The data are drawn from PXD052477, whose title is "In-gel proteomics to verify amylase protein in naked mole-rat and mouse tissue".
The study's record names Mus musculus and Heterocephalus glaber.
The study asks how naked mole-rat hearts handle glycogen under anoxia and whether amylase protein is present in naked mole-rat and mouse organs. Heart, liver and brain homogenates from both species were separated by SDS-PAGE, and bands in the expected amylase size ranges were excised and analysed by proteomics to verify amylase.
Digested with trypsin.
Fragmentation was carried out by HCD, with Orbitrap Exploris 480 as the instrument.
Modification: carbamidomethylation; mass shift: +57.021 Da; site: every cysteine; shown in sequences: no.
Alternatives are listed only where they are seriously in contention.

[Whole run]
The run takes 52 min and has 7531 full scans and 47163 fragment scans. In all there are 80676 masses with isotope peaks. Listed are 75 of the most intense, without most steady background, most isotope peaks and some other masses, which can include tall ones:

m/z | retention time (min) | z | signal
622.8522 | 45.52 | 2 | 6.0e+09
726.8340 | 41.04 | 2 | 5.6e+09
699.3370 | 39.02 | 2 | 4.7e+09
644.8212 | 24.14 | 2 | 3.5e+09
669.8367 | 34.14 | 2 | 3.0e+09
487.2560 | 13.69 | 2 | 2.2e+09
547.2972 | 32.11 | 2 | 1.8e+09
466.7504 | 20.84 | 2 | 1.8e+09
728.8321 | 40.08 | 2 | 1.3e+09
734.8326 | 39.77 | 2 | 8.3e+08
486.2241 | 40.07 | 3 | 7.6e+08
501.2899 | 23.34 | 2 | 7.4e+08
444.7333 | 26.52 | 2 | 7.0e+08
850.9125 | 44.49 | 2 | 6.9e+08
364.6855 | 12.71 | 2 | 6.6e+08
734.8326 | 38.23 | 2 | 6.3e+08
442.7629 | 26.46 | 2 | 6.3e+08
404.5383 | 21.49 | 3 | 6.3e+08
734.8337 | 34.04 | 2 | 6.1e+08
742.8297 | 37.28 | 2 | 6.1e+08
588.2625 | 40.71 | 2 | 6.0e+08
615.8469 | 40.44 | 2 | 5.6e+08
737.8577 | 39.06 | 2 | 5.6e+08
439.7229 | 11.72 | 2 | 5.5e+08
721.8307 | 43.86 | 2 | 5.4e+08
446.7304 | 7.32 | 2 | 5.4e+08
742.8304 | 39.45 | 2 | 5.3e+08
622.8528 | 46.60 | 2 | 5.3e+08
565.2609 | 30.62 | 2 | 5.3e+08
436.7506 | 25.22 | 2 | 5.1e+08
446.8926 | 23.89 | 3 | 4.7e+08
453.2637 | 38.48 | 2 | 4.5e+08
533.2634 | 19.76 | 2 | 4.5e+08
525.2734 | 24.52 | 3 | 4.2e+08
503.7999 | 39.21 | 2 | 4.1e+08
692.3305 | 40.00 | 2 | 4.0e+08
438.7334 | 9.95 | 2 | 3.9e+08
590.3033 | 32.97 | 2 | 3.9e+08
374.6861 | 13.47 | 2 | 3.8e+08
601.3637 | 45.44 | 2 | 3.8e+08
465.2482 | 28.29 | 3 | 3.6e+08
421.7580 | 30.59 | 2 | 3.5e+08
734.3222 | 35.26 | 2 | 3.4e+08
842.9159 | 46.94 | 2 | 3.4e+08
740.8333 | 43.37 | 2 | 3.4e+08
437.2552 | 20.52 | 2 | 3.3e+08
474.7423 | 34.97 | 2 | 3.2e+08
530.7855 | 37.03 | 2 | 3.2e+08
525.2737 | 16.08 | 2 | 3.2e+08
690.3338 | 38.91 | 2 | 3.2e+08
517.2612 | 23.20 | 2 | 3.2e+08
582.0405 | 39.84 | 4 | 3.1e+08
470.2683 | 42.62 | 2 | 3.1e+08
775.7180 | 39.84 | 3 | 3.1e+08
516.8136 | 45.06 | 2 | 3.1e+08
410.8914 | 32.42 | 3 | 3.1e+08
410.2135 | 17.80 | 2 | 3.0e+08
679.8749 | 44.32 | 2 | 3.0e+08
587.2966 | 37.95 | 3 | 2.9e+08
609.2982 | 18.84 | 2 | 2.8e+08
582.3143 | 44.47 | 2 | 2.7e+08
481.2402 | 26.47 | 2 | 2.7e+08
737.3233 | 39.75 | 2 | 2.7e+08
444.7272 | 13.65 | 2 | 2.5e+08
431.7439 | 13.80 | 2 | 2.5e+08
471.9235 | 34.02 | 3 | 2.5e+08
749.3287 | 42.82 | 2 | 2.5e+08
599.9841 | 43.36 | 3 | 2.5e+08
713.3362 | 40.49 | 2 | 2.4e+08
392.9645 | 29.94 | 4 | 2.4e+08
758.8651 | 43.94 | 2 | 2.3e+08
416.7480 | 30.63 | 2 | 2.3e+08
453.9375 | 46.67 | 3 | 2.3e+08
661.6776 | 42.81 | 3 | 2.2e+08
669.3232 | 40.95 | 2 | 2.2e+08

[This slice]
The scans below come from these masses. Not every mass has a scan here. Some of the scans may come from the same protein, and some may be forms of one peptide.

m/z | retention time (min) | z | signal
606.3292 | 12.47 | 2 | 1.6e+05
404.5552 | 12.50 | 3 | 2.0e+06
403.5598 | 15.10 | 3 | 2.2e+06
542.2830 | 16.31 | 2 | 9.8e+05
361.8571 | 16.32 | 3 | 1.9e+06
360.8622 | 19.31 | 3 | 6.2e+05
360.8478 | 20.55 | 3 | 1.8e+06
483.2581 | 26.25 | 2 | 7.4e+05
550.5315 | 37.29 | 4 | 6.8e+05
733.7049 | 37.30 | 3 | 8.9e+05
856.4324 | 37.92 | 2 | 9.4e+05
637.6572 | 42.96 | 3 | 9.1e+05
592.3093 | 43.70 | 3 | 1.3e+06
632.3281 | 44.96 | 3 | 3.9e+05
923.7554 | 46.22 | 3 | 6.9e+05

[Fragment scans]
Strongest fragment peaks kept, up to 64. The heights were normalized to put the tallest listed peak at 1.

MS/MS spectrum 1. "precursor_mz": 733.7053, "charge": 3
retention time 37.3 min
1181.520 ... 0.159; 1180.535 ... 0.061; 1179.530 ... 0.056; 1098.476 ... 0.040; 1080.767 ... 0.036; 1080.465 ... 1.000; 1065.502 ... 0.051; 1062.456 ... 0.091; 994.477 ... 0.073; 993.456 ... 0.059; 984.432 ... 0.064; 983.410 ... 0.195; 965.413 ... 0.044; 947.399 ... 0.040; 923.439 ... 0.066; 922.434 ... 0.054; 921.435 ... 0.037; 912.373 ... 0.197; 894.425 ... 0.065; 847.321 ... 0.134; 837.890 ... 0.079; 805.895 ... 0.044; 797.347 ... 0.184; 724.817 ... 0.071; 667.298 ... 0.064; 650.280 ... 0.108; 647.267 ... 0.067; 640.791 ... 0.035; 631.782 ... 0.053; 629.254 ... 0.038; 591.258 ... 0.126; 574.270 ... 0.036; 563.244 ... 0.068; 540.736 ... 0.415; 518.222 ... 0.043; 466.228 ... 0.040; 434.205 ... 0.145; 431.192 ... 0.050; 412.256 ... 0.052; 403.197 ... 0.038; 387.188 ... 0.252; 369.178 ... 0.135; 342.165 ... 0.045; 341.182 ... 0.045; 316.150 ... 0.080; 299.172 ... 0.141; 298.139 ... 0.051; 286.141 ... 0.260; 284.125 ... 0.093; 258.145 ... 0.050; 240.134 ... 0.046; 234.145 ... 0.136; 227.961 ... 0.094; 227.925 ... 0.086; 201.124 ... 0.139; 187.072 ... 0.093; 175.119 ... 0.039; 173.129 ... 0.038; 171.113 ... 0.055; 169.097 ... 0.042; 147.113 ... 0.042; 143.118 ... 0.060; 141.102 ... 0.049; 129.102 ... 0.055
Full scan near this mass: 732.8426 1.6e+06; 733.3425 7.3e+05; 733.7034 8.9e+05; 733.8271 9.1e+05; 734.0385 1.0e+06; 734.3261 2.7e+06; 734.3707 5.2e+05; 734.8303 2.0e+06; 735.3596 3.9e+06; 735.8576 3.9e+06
Peak annotations:
* 175.119 = y1 +R
* 837.890 = y15(2+)
* 894.425 = y16(2+) +I
* 171.113 = b2 +GL
* 299.172 = b3 +Q
* 412.256 = b4 +I
* 143.118 = a2
Interpretation: GLQIIGTYAQTEM[+15.9949]GHGTHLR (fairly confident, 90%)
Protein: Acyl-coenzyme A oxidase (GW7_06437, G5AQW3, Heterocephalus glaber)

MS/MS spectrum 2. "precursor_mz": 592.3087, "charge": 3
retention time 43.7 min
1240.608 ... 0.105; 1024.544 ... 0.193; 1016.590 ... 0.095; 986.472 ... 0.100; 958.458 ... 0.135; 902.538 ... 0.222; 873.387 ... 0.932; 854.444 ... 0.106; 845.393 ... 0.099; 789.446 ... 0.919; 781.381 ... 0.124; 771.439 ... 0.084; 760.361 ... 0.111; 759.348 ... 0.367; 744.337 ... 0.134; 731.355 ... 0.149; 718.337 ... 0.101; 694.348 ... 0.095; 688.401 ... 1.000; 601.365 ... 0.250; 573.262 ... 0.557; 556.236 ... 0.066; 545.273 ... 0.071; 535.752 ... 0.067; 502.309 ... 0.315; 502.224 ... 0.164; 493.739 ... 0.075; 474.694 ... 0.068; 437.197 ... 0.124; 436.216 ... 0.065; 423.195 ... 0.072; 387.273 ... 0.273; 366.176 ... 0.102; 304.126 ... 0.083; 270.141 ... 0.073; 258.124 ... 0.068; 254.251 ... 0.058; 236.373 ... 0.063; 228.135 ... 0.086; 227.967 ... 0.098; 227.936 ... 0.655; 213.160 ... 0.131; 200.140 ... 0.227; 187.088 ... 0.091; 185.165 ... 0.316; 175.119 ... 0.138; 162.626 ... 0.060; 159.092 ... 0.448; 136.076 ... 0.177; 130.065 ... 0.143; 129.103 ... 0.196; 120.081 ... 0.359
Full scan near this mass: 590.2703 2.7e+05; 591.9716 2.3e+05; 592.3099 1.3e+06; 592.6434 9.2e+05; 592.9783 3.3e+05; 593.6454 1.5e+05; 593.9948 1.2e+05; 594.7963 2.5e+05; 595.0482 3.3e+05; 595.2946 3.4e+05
Peak annotations:
* 175.119 = y1 +R
* 387.273 = y3 +LV
* 601.365 = y5 +VD
* 688.401 = y6 +S
* 789.446 = y7 +T
* 902.538 = y8 +L
* 1016.590 = y9 +N
* 502.224 = b4
* 573.262 = b5 +A
* 759.348 = b6 +W
* 873.387 = b7 +N
* 437.197 = b7(2+)
* 986.472 = b8 +L
* 493.739 = b8(2+)
* 771.439 = y7-18
* 556.236 = b5-17
* 535.752 = b9-17(2+)
* 545.273 = a5
* 845.393 = a7
* 185.165 = int. LV-28
* 200.140 = int. NL-28
* 213.160 = int. LV
* 228.135 = int. NL
* 258.124 = int. AW
* 159.092 = imm(W)
Interpretation: SREEAWNLTSVDLVR (confident, 99%)
Protein: Acyl-coenzyme A oxidase (GW7_06437, G5AQW3, Heterocephalus glaber)

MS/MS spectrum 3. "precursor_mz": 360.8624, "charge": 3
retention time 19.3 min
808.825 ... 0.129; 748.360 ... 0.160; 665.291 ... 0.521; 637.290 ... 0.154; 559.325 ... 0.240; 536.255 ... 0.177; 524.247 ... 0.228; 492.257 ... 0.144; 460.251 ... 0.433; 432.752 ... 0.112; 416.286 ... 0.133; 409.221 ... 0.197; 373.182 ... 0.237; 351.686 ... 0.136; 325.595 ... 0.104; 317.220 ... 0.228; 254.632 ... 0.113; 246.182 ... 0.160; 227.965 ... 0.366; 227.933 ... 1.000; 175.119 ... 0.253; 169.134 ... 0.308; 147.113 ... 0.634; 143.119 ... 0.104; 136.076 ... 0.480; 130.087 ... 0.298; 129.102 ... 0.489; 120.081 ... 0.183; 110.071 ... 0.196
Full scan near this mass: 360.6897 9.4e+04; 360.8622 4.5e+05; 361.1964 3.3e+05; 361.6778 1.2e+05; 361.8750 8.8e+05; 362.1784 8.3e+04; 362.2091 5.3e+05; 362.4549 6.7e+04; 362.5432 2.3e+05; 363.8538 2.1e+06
Peak annotations:
* 147.113 = y1 +K
* 246.182 = y2 +V
* 317.220 = y3 +A
* 416.286 = y4 +V
* 432.752 = y7(2+) +RYE
* 373.182 = b3 +SER
* 536.255 = b4 +Y
* 665.291 = b5 +E
* 129.102 = y1-18
* 130.087 = y1-17
* 136.076 = imm(Y)
Interpretation: SERYEVAVK (confident, 99%)
Protein: Acyl-coenzyme A oxidase (GW7_06437, G5AQW3, Heterocephalus glaber)

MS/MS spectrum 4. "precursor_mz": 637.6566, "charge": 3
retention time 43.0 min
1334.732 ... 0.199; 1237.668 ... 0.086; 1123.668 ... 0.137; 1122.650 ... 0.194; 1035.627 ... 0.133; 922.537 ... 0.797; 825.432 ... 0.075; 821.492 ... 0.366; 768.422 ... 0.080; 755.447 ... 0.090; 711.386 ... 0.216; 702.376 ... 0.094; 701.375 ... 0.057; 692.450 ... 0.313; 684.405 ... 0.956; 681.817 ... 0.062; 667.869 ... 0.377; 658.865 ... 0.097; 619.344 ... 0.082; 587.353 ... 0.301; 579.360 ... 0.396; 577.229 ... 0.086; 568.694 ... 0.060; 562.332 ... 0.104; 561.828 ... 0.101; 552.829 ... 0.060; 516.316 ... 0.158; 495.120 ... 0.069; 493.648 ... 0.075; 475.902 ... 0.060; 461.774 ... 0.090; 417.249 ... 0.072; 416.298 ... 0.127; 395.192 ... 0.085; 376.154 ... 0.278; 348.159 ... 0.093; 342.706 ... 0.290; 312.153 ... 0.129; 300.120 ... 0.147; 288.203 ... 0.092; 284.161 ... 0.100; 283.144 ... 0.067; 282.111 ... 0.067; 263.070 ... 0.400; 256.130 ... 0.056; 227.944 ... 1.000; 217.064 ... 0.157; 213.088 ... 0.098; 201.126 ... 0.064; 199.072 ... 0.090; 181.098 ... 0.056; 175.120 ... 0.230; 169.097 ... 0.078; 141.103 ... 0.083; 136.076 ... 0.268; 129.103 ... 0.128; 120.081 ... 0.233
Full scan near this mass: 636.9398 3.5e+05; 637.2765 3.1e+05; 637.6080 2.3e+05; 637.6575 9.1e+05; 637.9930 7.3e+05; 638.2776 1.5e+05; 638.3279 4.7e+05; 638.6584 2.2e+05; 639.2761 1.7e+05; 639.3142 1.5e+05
Peak annotations:
* 175.120 = y1 +R
* 288.203 = y2 +L
* 416.298 = y3 +K
* 579.360 = y4 +Y
* 692.450 = y5 +I
* 821.492 = y6 +E
* 922.537 = y7 +T
* 461.774 = y7(2+)
* 1035.627 = y8 +L
* 1122.650 = y9 +S
* 561.828 = y9(2+)
* 1237.668 = y10 +D
* 619.344 = y10(2+)
* 1334.732 = y11 +P
* 667.869 = y11(2+)
* 711.386 = y12(2+) +S
* 263.070 = b2 +M[+15.9949]D
* 376.154 = b3 +I
* 577.229 = b5 +NS
* 562.332 = y4-17
* 552.829 = y9-18(2+)
* 658.865 = y11-18(2+)
* 702.376 = y12-18(2+)
* 199.072 = b2-64
* 312.153 = b3-64
* 348.159 = a3
* 213.088 = int. PD
* 282.111 = int. SPD-18
* 300.120 = int. SPD
* 136.076 = imm(Y)
Interpretation: M[+15.9949]DINSPDSLTEIYKLR (confident, 99%)
Protein: Acyl-coenzyme A oxidase (GW7_06437, G5AQW3, Heterocephalus glaber)

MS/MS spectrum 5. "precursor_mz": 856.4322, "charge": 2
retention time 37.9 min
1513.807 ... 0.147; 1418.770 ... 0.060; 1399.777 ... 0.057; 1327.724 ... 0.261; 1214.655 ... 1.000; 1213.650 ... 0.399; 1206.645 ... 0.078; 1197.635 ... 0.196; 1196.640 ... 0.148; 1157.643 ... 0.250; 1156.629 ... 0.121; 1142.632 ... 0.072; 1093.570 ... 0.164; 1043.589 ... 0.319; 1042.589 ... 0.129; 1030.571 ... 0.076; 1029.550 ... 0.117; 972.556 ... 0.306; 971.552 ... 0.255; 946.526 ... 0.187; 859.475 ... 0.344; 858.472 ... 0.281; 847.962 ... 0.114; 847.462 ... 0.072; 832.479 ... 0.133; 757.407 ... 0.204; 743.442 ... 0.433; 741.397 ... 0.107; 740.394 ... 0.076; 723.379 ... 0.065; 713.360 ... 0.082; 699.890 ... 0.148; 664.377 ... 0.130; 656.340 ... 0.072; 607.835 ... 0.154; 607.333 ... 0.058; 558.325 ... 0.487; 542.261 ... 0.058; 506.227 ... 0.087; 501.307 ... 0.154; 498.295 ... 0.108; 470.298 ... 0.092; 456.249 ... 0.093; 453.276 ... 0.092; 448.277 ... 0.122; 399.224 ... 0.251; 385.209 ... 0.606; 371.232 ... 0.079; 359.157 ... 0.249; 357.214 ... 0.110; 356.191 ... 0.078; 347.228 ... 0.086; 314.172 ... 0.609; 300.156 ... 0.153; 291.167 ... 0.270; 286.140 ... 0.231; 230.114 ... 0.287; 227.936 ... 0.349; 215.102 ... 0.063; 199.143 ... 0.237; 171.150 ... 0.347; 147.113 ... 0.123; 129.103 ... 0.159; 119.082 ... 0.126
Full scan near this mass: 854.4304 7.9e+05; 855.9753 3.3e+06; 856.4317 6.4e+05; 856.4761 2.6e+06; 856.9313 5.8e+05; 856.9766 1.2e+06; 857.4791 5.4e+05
Peak annotations:
* 147.113 = y1 +K
* 347.228 = y3 +SI
* 448.277 = y4 +T
* 832.479 = y8
* 946.526 = y9 +N
* 1093.570 = y10 +M[+15.9949]
* 1206.645 = y11 +I
* 230.114 = b2 +TQ
* 359.157 = b3 +E
* 506.227 = b4 +F
* 129.103 = y1-18
Interpretation: TQEFIM[+15.9949]NSPTVTSIK (fairly confident, 90%)
Protein: Acyl-coenzyme A oxidase (GW7_06437, G5AQW3, Heterocephalus glaber)

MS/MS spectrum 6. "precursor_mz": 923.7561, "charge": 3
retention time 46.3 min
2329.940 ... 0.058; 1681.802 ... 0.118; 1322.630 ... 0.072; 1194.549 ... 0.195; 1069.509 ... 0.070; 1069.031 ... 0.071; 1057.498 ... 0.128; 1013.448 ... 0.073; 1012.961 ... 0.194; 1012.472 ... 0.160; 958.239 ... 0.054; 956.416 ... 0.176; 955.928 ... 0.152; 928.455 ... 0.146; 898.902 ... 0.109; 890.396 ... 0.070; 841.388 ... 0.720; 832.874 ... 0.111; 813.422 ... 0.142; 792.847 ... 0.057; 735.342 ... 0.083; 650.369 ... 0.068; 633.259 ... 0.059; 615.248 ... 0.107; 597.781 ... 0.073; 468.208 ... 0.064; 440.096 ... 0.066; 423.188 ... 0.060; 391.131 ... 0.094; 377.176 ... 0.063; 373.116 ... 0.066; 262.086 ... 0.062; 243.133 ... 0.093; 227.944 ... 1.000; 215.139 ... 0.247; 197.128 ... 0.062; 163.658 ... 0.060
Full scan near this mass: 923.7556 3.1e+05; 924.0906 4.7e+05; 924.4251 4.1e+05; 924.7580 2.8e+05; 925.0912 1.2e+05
Peak annotations:
* 650.369 = y5
* 813.422 = y6 +Y
* 928.455 = y7 +D
* 1057.498 = y8 +E
* 1194.549 = y9 +H
* 597.781 = y9(2+)
* 1322.630 = y10 +Q
* 735.342 = y11(2+) +F
* 792.847 = y12(2+) +D
* 841.388 = y13(2+) +P
* 898.902 = y14(2+) +D
* 955.928 = y15(2+) +N
* 1012.472 = y16(2+) +L
* 243.133 = b2 +EI
* 633.259 = b5 +ENM[+15.9949]
* 832.874 = y13-17(2+)
* 890.396 = y14-17(2+)
* 468.208 = b4-18
* 615.248 = b5-18
* 215.139 = a2
* 262.086 = int. NM[+15.9949]
* 373.116 = int. ENM[+15.9949]-18
* 391.131 = int. ENM[+15.9949]
Interpretation: EIENM[+15.9949]ILNDPDFQHEDYNFLTR (confident, 99%)
Protein: Acyl-coenzyme A oxidase (GW7_06437, G5AQW3, Heterocephalus glaber)

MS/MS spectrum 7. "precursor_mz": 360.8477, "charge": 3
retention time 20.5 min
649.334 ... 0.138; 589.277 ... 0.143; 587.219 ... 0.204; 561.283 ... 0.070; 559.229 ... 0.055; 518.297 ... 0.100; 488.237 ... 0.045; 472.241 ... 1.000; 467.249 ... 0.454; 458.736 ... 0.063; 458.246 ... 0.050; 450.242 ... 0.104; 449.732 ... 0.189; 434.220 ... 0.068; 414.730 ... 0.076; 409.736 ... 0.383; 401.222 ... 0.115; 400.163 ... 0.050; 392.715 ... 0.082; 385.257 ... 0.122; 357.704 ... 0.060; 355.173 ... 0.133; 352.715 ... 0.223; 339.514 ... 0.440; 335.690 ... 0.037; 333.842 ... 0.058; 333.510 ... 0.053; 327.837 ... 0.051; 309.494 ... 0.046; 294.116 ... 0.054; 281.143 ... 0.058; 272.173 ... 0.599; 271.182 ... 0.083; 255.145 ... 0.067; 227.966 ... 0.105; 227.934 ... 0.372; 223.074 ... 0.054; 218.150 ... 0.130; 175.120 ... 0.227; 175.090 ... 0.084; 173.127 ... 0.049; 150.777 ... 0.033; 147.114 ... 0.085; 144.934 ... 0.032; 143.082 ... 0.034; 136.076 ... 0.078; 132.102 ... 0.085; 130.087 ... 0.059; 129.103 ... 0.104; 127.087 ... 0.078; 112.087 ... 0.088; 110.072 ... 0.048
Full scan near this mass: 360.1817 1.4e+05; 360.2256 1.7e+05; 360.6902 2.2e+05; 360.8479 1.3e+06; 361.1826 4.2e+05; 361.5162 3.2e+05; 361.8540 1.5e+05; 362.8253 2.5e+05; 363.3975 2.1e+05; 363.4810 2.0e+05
Peak annotations:
* 175.120 = y1 +R
* 272.173 = y2 +P
* 385.257 = y3 +I
* 271.182 = y4(2+) +R
* 352.715 = y5(2+) +Y
* 409.736 = y6(2+) +N
* 467.249 = y7(2+) +D
* 255.145 = y2-17
* 401.222 = y6-17(2+)
* 458.246 = y7-18(2+)
* 458.736 = y7-17(2+)
* 339.514 = precursor-64(3+)
* 355.173 = precursor-17(3+)
* 112.087 = imm(R-17)
* 136.076 = imm(Y)
Interpretation: M[+15.9949]DNYRIPR (confident, 99%)
Protein: Acyl-coenzyme A oxidase (GW7_06437, G5AQW3, Heterocephalus glaber)

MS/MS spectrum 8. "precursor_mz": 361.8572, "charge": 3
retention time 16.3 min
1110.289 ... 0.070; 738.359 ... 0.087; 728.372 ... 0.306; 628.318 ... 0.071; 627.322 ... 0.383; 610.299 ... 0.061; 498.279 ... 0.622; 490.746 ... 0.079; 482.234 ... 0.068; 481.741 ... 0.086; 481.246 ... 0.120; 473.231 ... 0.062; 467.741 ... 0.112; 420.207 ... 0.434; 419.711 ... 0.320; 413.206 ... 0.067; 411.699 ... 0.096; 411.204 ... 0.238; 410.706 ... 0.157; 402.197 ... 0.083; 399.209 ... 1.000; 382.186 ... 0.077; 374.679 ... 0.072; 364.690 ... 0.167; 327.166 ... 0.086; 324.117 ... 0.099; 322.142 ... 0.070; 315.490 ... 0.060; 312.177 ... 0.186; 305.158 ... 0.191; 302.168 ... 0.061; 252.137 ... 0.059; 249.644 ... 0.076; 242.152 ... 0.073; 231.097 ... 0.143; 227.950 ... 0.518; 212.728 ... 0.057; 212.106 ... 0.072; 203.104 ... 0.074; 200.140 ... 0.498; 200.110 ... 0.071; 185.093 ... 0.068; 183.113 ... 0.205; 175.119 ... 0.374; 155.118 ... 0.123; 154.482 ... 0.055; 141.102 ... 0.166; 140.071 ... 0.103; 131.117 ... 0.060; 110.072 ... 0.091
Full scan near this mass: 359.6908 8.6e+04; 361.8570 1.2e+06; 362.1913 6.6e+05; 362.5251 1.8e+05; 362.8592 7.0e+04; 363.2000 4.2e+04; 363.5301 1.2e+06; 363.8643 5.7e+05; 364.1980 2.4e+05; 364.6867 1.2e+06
Peak annotations:
* 175.119 = y1 +R
* 312.177 = y2 +H
* 399.209 = y3 +S
* 200.110 = y3(2+)
* 498.279 = y4 +V
* 249.644 = y4(2+)
* 627.322 = y5 +E
* 728.372 = y6 +T
* 364.690 = y6(2+)
* 382.186 = y3-17
* 481.246 = y4-17
* 610.299 = y5-17
* 305.158 = y5-18(2+)
* 419.711 = y7-18(2+)
* 420.207 = y7-17(2+)
* 200.140 = a2
* 203.104 = int. TE-28
* 231.097 = int. TE
* 242.152 = int. LQ
* 110.072 = imm(H)
Interpretation: NLQTEVSHR (confident, 99%)
Protein: Acyl-coenzyme A oxidase (GW7_06437, G5AQW3, Heterocephalus glaber)

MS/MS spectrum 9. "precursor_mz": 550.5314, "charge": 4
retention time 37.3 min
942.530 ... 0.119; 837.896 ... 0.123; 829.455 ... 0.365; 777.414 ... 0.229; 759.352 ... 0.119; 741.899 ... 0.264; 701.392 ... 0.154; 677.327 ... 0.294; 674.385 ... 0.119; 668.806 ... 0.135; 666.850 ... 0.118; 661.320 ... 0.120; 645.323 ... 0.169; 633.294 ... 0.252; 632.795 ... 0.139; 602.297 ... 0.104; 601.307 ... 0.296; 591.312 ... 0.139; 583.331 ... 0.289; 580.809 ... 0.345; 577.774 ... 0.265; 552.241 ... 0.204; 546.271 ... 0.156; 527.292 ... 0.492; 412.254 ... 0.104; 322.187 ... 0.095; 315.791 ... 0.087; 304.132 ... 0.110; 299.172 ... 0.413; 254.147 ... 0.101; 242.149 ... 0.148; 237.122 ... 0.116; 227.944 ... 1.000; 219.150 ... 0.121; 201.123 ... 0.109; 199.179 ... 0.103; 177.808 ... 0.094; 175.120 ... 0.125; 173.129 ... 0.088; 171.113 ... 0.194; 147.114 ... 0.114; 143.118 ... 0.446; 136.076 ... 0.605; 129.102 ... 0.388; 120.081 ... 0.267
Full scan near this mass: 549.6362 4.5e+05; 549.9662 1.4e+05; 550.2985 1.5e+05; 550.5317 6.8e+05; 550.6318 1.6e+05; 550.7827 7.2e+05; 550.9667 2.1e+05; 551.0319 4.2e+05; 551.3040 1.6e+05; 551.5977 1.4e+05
Same neutral mass as scan 1, at another charge and at about the same time. Recurring here: scan 1's b2, b3, b4, y1 and y15(2+).
Peak annotations:
* 175.120 = y1 +R
* 583.331 = y5
* 777.414 = y7 +GH
* 577.774 = y10(2+) +TEM[+15.9949]
* 677.327 = y12(2+) +AQ
* 837.896 = y15(2+) +GTY
* 171.113 = b2 +GL
* 299.172 = b3 +Q
* 412.254 = b4 +I
* 632.795 = y11-18(2+)
* 633.294 = y11-17(2+)
* 645.323 = y12-64(2+)
* 668.806 = y12-17(2+)
* 829.455 = b8-17
* 143.118 = a2
* 546.271 = precursor-17(4+)
* 242.149 = int. LQ
* 136.076 = imm(Y)
Interpretation: GLQIIGTYAQTEM[+15.9949]GHGTHLR (fairly confident, 90%)
Protein: Acyl-coenzyme A oxidase (GW7_06437, G5AQW3, Heterocephalus glaber)

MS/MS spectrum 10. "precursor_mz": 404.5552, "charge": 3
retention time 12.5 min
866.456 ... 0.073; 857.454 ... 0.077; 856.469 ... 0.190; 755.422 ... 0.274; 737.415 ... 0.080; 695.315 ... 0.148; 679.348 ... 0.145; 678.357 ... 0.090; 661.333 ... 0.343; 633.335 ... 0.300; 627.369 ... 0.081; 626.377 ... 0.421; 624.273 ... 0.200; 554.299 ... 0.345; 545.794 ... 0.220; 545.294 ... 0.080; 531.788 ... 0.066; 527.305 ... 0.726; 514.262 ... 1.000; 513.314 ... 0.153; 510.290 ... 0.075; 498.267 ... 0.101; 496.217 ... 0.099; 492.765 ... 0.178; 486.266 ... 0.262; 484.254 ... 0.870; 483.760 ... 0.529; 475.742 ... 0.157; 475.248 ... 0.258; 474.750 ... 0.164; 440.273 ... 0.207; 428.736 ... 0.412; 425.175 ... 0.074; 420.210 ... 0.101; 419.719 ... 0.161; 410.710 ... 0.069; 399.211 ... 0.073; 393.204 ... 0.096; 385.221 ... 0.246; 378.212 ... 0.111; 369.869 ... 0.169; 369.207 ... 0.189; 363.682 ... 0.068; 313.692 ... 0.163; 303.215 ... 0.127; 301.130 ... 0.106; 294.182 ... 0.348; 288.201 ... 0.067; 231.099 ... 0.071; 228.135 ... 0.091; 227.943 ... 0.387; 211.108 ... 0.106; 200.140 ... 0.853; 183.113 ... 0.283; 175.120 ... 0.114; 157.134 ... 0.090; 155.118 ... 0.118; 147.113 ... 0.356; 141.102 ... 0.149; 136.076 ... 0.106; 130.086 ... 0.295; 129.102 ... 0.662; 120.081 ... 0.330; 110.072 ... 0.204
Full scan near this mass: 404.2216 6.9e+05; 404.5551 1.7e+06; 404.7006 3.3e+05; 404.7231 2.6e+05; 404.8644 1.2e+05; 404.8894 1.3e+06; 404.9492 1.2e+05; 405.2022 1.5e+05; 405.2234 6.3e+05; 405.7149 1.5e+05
Relative to scan 8, the neutral mass is about 128.09 Da heavier. Moved by the same mass, divided by the ion's charge: scan 8's y1 to 303.215 (y2 here), y2 to 440.273 (y3 here), y3 to 527.305 (y4 here), y4 to 626.377 (y5 here), y4(2+) to 313.692 (y5(2+) here).
Peak annotations:
* 147.113 = y1 +K
* 303.215 = y2 +R
* 440.273 = y3 +H
* 527.305 = y4 +S
* 626.377 = y5 +V
* 313.692 = y5(2+)
* 755.422 = y6 +E
* 378.212 = y6(2+)
* 856.469 = y7 +T
* 428.736 = y7(2+)
* 492.765 = y8(2+) +Q
* 228.135 = b2 +NL
* 129.102 = y1-18
* 130.086 = y1-17
* 737.415 = y6-18
* 369.207 = y6-18(2+)
* 483.760 = y8-18(2+)
* 484.254 = y8-17(2+)
* 211.108 = b2-17
* 200.140 = a2
* 231.099 = int. TE
* 110.072 = imm(H)
Interpretation: NLQTEVSHRK (confident, 99%)
Protein: Acyl-coenzyme A oxidase (GW7_06437, G5AQW3, Heterocephalus glaber)

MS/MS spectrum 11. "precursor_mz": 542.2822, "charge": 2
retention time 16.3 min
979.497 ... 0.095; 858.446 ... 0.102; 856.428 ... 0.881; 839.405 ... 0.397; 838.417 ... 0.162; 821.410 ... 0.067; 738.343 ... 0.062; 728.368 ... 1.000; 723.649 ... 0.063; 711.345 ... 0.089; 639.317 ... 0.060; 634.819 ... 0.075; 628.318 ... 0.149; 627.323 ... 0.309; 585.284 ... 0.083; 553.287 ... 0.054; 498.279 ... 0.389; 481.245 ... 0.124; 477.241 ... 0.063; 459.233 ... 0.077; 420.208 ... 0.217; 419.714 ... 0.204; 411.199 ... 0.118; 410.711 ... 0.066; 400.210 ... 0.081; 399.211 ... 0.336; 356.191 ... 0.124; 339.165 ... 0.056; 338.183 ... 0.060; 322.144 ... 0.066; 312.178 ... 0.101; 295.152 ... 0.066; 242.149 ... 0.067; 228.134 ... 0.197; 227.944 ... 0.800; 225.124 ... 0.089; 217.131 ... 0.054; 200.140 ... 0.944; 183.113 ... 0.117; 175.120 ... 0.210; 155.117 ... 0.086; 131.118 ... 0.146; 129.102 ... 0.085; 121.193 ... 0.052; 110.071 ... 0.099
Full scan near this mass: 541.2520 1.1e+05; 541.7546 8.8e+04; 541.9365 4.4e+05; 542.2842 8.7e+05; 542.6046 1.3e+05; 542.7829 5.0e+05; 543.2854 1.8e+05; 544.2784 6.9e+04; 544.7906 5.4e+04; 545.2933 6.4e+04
The same neutral mass as scan 8, at another charge and at about the same time. The peaks in common include that scan's y1, y2, y3, y4, y5 and y6.
Peak annotations:
* 175.120 = y1 +R
* 312.178 = y2 +H
* 399.211 = y3 +S
* 498.279 = y4 +V
* 627.323 = y5 +E
* 728.368 = y6 +T
* 856.428 = y7 +Q
* 228.134 = b2 +NL
* 356.191 = b3 +Q
* 295.152 = y2-17
* 711.345 = y6-17
* 838.417 = y7-18
* 839.405 = y7-17
* 419.714 = y7-18(2+)
* 420.208 = y7-17(2+)
* 338.183 = b3-18
* 339.165 = b3-17
* 200.140 = a2
* 242.149 = int. LQ
* 110.071 = imm(H)
Interpretation: NLQTEVSHR (confident, 99%)
Protein: Acyl-coenzyme A oxidase (GW7_06437, G5AQW3, Heterocephalus glaber)

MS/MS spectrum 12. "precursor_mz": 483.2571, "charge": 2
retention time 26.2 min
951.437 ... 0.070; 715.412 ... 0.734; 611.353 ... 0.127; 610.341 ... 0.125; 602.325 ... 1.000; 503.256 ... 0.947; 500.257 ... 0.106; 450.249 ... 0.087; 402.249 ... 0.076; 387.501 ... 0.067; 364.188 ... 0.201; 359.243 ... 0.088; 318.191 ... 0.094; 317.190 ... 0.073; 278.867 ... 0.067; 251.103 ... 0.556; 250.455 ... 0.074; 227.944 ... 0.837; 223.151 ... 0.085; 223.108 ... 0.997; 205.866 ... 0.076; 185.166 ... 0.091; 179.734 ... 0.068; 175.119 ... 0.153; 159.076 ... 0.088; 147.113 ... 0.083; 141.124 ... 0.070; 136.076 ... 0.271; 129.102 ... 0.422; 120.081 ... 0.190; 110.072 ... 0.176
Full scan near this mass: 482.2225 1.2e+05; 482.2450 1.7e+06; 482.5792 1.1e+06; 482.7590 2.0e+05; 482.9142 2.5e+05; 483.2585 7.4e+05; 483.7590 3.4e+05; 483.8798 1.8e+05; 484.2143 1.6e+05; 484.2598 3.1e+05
Peak annotations:
* 175.119 = y1 +R
* 317.190 = y3 +AA
* 503.256 = y5 +GE
* 602.325 = y6 +V
* 715.412 = y7 +L
* 251.103 = b2 +SY
* 364.188 = b3 +L
* 223.108 = a2
* 136.076 = imm(Y)
Interpretation: SYLVGEAAR (fairly confident, 90%)
Protein: Acyl-coenzyme A oxidase (GW7_06437, G5AQW3, Heterocephalus glaber)

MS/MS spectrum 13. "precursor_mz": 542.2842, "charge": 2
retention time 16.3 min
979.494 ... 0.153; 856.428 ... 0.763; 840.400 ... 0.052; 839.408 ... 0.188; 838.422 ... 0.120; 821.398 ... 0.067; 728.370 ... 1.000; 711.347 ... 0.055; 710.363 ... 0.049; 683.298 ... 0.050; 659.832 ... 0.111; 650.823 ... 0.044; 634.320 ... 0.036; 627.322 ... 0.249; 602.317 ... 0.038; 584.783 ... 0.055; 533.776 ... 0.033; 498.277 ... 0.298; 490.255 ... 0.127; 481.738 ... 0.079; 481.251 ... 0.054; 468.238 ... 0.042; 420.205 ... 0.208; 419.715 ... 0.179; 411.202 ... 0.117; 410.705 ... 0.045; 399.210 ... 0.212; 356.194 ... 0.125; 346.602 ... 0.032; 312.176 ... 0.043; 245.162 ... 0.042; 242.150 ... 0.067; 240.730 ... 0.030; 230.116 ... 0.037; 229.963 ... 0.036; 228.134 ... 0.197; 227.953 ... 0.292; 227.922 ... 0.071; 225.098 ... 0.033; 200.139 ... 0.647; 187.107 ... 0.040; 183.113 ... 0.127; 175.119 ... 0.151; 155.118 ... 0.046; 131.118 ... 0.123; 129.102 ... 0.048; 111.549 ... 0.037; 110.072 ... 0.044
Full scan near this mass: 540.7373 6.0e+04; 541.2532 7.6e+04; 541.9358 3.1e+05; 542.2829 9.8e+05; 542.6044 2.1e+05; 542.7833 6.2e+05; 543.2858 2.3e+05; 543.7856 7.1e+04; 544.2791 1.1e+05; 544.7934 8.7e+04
The same precursor as scan 11 and at about the same time. Shared peaks include scan 11's b3, y1, y2, y3, y4, y5, y6 and y7.
Peak annotations:
* 175.119 = y1 +R
* 312.176 = y2 +H
* 399.210 = y3 +S
* 498.277 = y4 +V
* 627.322 = y5 +E
* 728.370 = y6 +T
* 856.428 = y7 +Q
* 228.134 = b2 +NL
* 356.194 = b3 +Q
* 481.251 = y4-17
* 710.363 = y6-18
* 711.347 = y6-17
* 838.422 = y7-18
* 839.408 = y7-17
* 419.715 = y7-18(2+)
* 420.205 = y7-17(2+)
* 200.139 = a2
* 187.107 = int. VS
* 225.098 = int. SH
* 230.116 = int. QT
* 242.150 = int. LQ
* 110.072 = imm(H)
Interpretation: NLQTEVSHR (confident, 99%)
Protein: Acyl-coenzyme A oxidase (GW7_06437, G5AQW3, Heterocephalus glaber)

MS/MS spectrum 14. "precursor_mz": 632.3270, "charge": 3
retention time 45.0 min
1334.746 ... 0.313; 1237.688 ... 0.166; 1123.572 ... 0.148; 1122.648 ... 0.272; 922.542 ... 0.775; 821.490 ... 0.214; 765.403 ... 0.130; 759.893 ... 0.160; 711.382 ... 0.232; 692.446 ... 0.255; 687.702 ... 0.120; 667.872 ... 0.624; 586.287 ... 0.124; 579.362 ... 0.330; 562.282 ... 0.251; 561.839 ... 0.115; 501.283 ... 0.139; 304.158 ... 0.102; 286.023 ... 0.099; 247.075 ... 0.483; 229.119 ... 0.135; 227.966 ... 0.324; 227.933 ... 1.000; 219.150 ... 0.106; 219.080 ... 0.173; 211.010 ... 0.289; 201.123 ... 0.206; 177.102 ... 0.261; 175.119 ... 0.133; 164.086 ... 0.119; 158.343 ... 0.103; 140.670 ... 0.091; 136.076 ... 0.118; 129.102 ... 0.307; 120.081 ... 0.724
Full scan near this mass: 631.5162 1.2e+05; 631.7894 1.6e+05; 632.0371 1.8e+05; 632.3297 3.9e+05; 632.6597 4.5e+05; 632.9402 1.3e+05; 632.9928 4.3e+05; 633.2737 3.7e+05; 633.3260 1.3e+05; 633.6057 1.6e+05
Against scan 4, this peptide measures about 15.99 Da lighter. The peaks in common include that scan's y6, y7, y9, y9(2+), y10, y11, y11(2+) and y12(2+). Shifted by that mass: scan 4's b2 to 247.075.
Peak annotations:
* 175.119 = y1 +R
* 579.362 = y4 +YKL
* 692.446 = y5 +I
* 821.490 = y6 +E
* 922.542 = y7 +T
* 1122.648 = y9 +SL
* 561.839 = y9(2+)
* 1237.688 = y10 +D
* 1334.746 = y11 +P
* 667.872 = y11(2+)
* 711.382 = y12(2+) +S
* 247.075 = b2 +MD
* 759.893 = y13-17(2+)
* 219.080 = a2
* 201.123 = int. SL
* 229.119 = int. DI
* 136.076 = imm(Y)
Interpretation: MDINSPDSLTEIYKLR (confident, 99%)
Protein: Acyl-coenzyme A oxidase (GW7_06437, G5AQW3, Heterocephalus glaber)

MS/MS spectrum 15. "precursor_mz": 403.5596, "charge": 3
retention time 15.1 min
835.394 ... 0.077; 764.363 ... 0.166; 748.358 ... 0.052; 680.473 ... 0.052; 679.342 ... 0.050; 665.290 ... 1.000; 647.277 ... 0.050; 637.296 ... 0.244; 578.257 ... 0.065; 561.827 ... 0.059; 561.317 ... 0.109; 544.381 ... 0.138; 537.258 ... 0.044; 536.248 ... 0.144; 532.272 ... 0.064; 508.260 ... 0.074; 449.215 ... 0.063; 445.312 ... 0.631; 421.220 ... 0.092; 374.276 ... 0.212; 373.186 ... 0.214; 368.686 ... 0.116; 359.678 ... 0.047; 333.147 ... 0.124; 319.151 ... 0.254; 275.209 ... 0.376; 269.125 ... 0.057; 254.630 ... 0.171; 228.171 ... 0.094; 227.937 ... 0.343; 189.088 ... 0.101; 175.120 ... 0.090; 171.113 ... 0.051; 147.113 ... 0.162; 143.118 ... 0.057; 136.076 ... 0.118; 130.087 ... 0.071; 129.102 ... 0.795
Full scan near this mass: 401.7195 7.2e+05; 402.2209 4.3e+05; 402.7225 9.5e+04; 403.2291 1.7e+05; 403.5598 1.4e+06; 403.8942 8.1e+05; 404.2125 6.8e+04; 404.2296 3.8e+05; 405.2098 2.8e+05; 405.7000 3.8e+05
Relative to scan 3, this peptide measures about 128.09 Da heavier. The peaks in common include that scan's b3, b4, b5 and y1. Moved by the same mass: that scan's y2 to 374.276 (y3 here), y3 to 445.312 (y4 here), y4 to 544.381 (y5 here).
Peak annotations:
* 147.113 = y1 +K
* 275.209 = y2 +K
* 374.276 = y3 +V
* 445.312 = y4 +A
* 544.381 = y5 +V
* 561.317 = y9(2+)
* 373.186 = b3 +SER
* 536.248 = b4 +Y
* 665.290 = b5 +E
* 333.147 = b5(2+)
* 764.363 = b6 +V
* 835.394 = b7 +A
* 129.102 = y1-18
* 130.087 = y1-17
* 647.277 = b5-18
* 189.088 = a2
* 637.296 = a5
* 143.118 = int. VA-28
* 171.113 = int. VA
* 228.171 = int. VK
* 449.215 = int. ERY
* 578.257 = int. ERYE
* 136.076 = imm(Y)
Interpretation: SERYEVAVKK (confident, 99%)
Protein: Acyl-coenzyme A oxidase (GW7_06437, G5AQW3, Heterocephalus glaber)

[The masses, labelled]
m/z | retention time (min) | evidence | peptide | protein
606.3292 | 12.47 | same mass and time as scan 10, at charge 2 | NLQTEVSHRK | Acyl-coenzyme A oxidase (G5AQW3)
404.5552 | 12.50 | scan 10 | NLQTEVSHRK | Acyl-coenzyme A oxidase (G5AQW3)
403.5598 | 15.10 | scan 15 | SERYEVAVKK | Acyl-coenzyme A oxidase (G5AQW3)
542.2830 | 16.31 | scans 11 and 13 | NLQTEVSHR | Acyl-coenzyme A oxidase (G5AQW3)
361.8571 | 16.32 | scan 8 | NLQTEVSHR | Acyl-coenzyme A oxidase (G5AQW3)
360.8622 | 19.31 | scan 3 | SERYEVAVK | Acyl-coenzyme A oxidase (G5AQW3)
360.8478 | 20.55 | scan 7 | M[+15.9949]DNYRIPR | Acyl-coenzyme A oxidase (G5AQW3)
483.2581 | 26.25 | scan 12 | SYLVGEAAR | Acyl-coenzyme A oxidase (G5AQW3)
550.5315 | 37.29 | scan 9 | GLQIIGTYAQTEM[+15.9949]GHGTHLR | Acyl-coenzyme A oxidase (G5AQW3)
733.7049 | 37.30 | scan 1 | GLQIIGTYAQTEM[+15.9949]GHGTHLR | Acyl-coenzyme A oxidase (G5AQW3)
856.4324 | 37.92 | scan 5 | TQEFIM[+15.9949]NSPTVTSIK | Acyl-coenzyme A oxidase (G5AQW3)
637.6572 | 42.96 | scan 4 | M[+15.9949]DINSPDSLTEIYKLR | Acyl-coenzyme A oxidase (G5AQW3)
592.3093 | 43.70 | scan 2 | SREEAWNLTSVDLVR | Acyl-coenzyme A oxidase (G5AQW3)
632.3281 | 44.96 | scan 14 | MDINSPDSLTEIYKLR | Acyl-coenzyme A oxidase (G5AQW3)
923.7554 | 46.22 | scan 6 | EIENM[+15.9949]ILNDPDFQHEDYNFLTR | Acyl-coenzyme A oxidase (G5AQW3)

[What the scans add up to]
- Scans 1, 2, 3, 4, 5, 6, 7, 8, 9, 10, 11, 12, 13, 14 and 15: 11 peptides of Acyl-coenzyme A oxidase (GW7_06437, G5AQW3, Heterocephalus glaber). These scans cover residues 35-66, 129-148, 160-174, 242-249, 283-291, 475-490 and 502-526 of its 662 residues.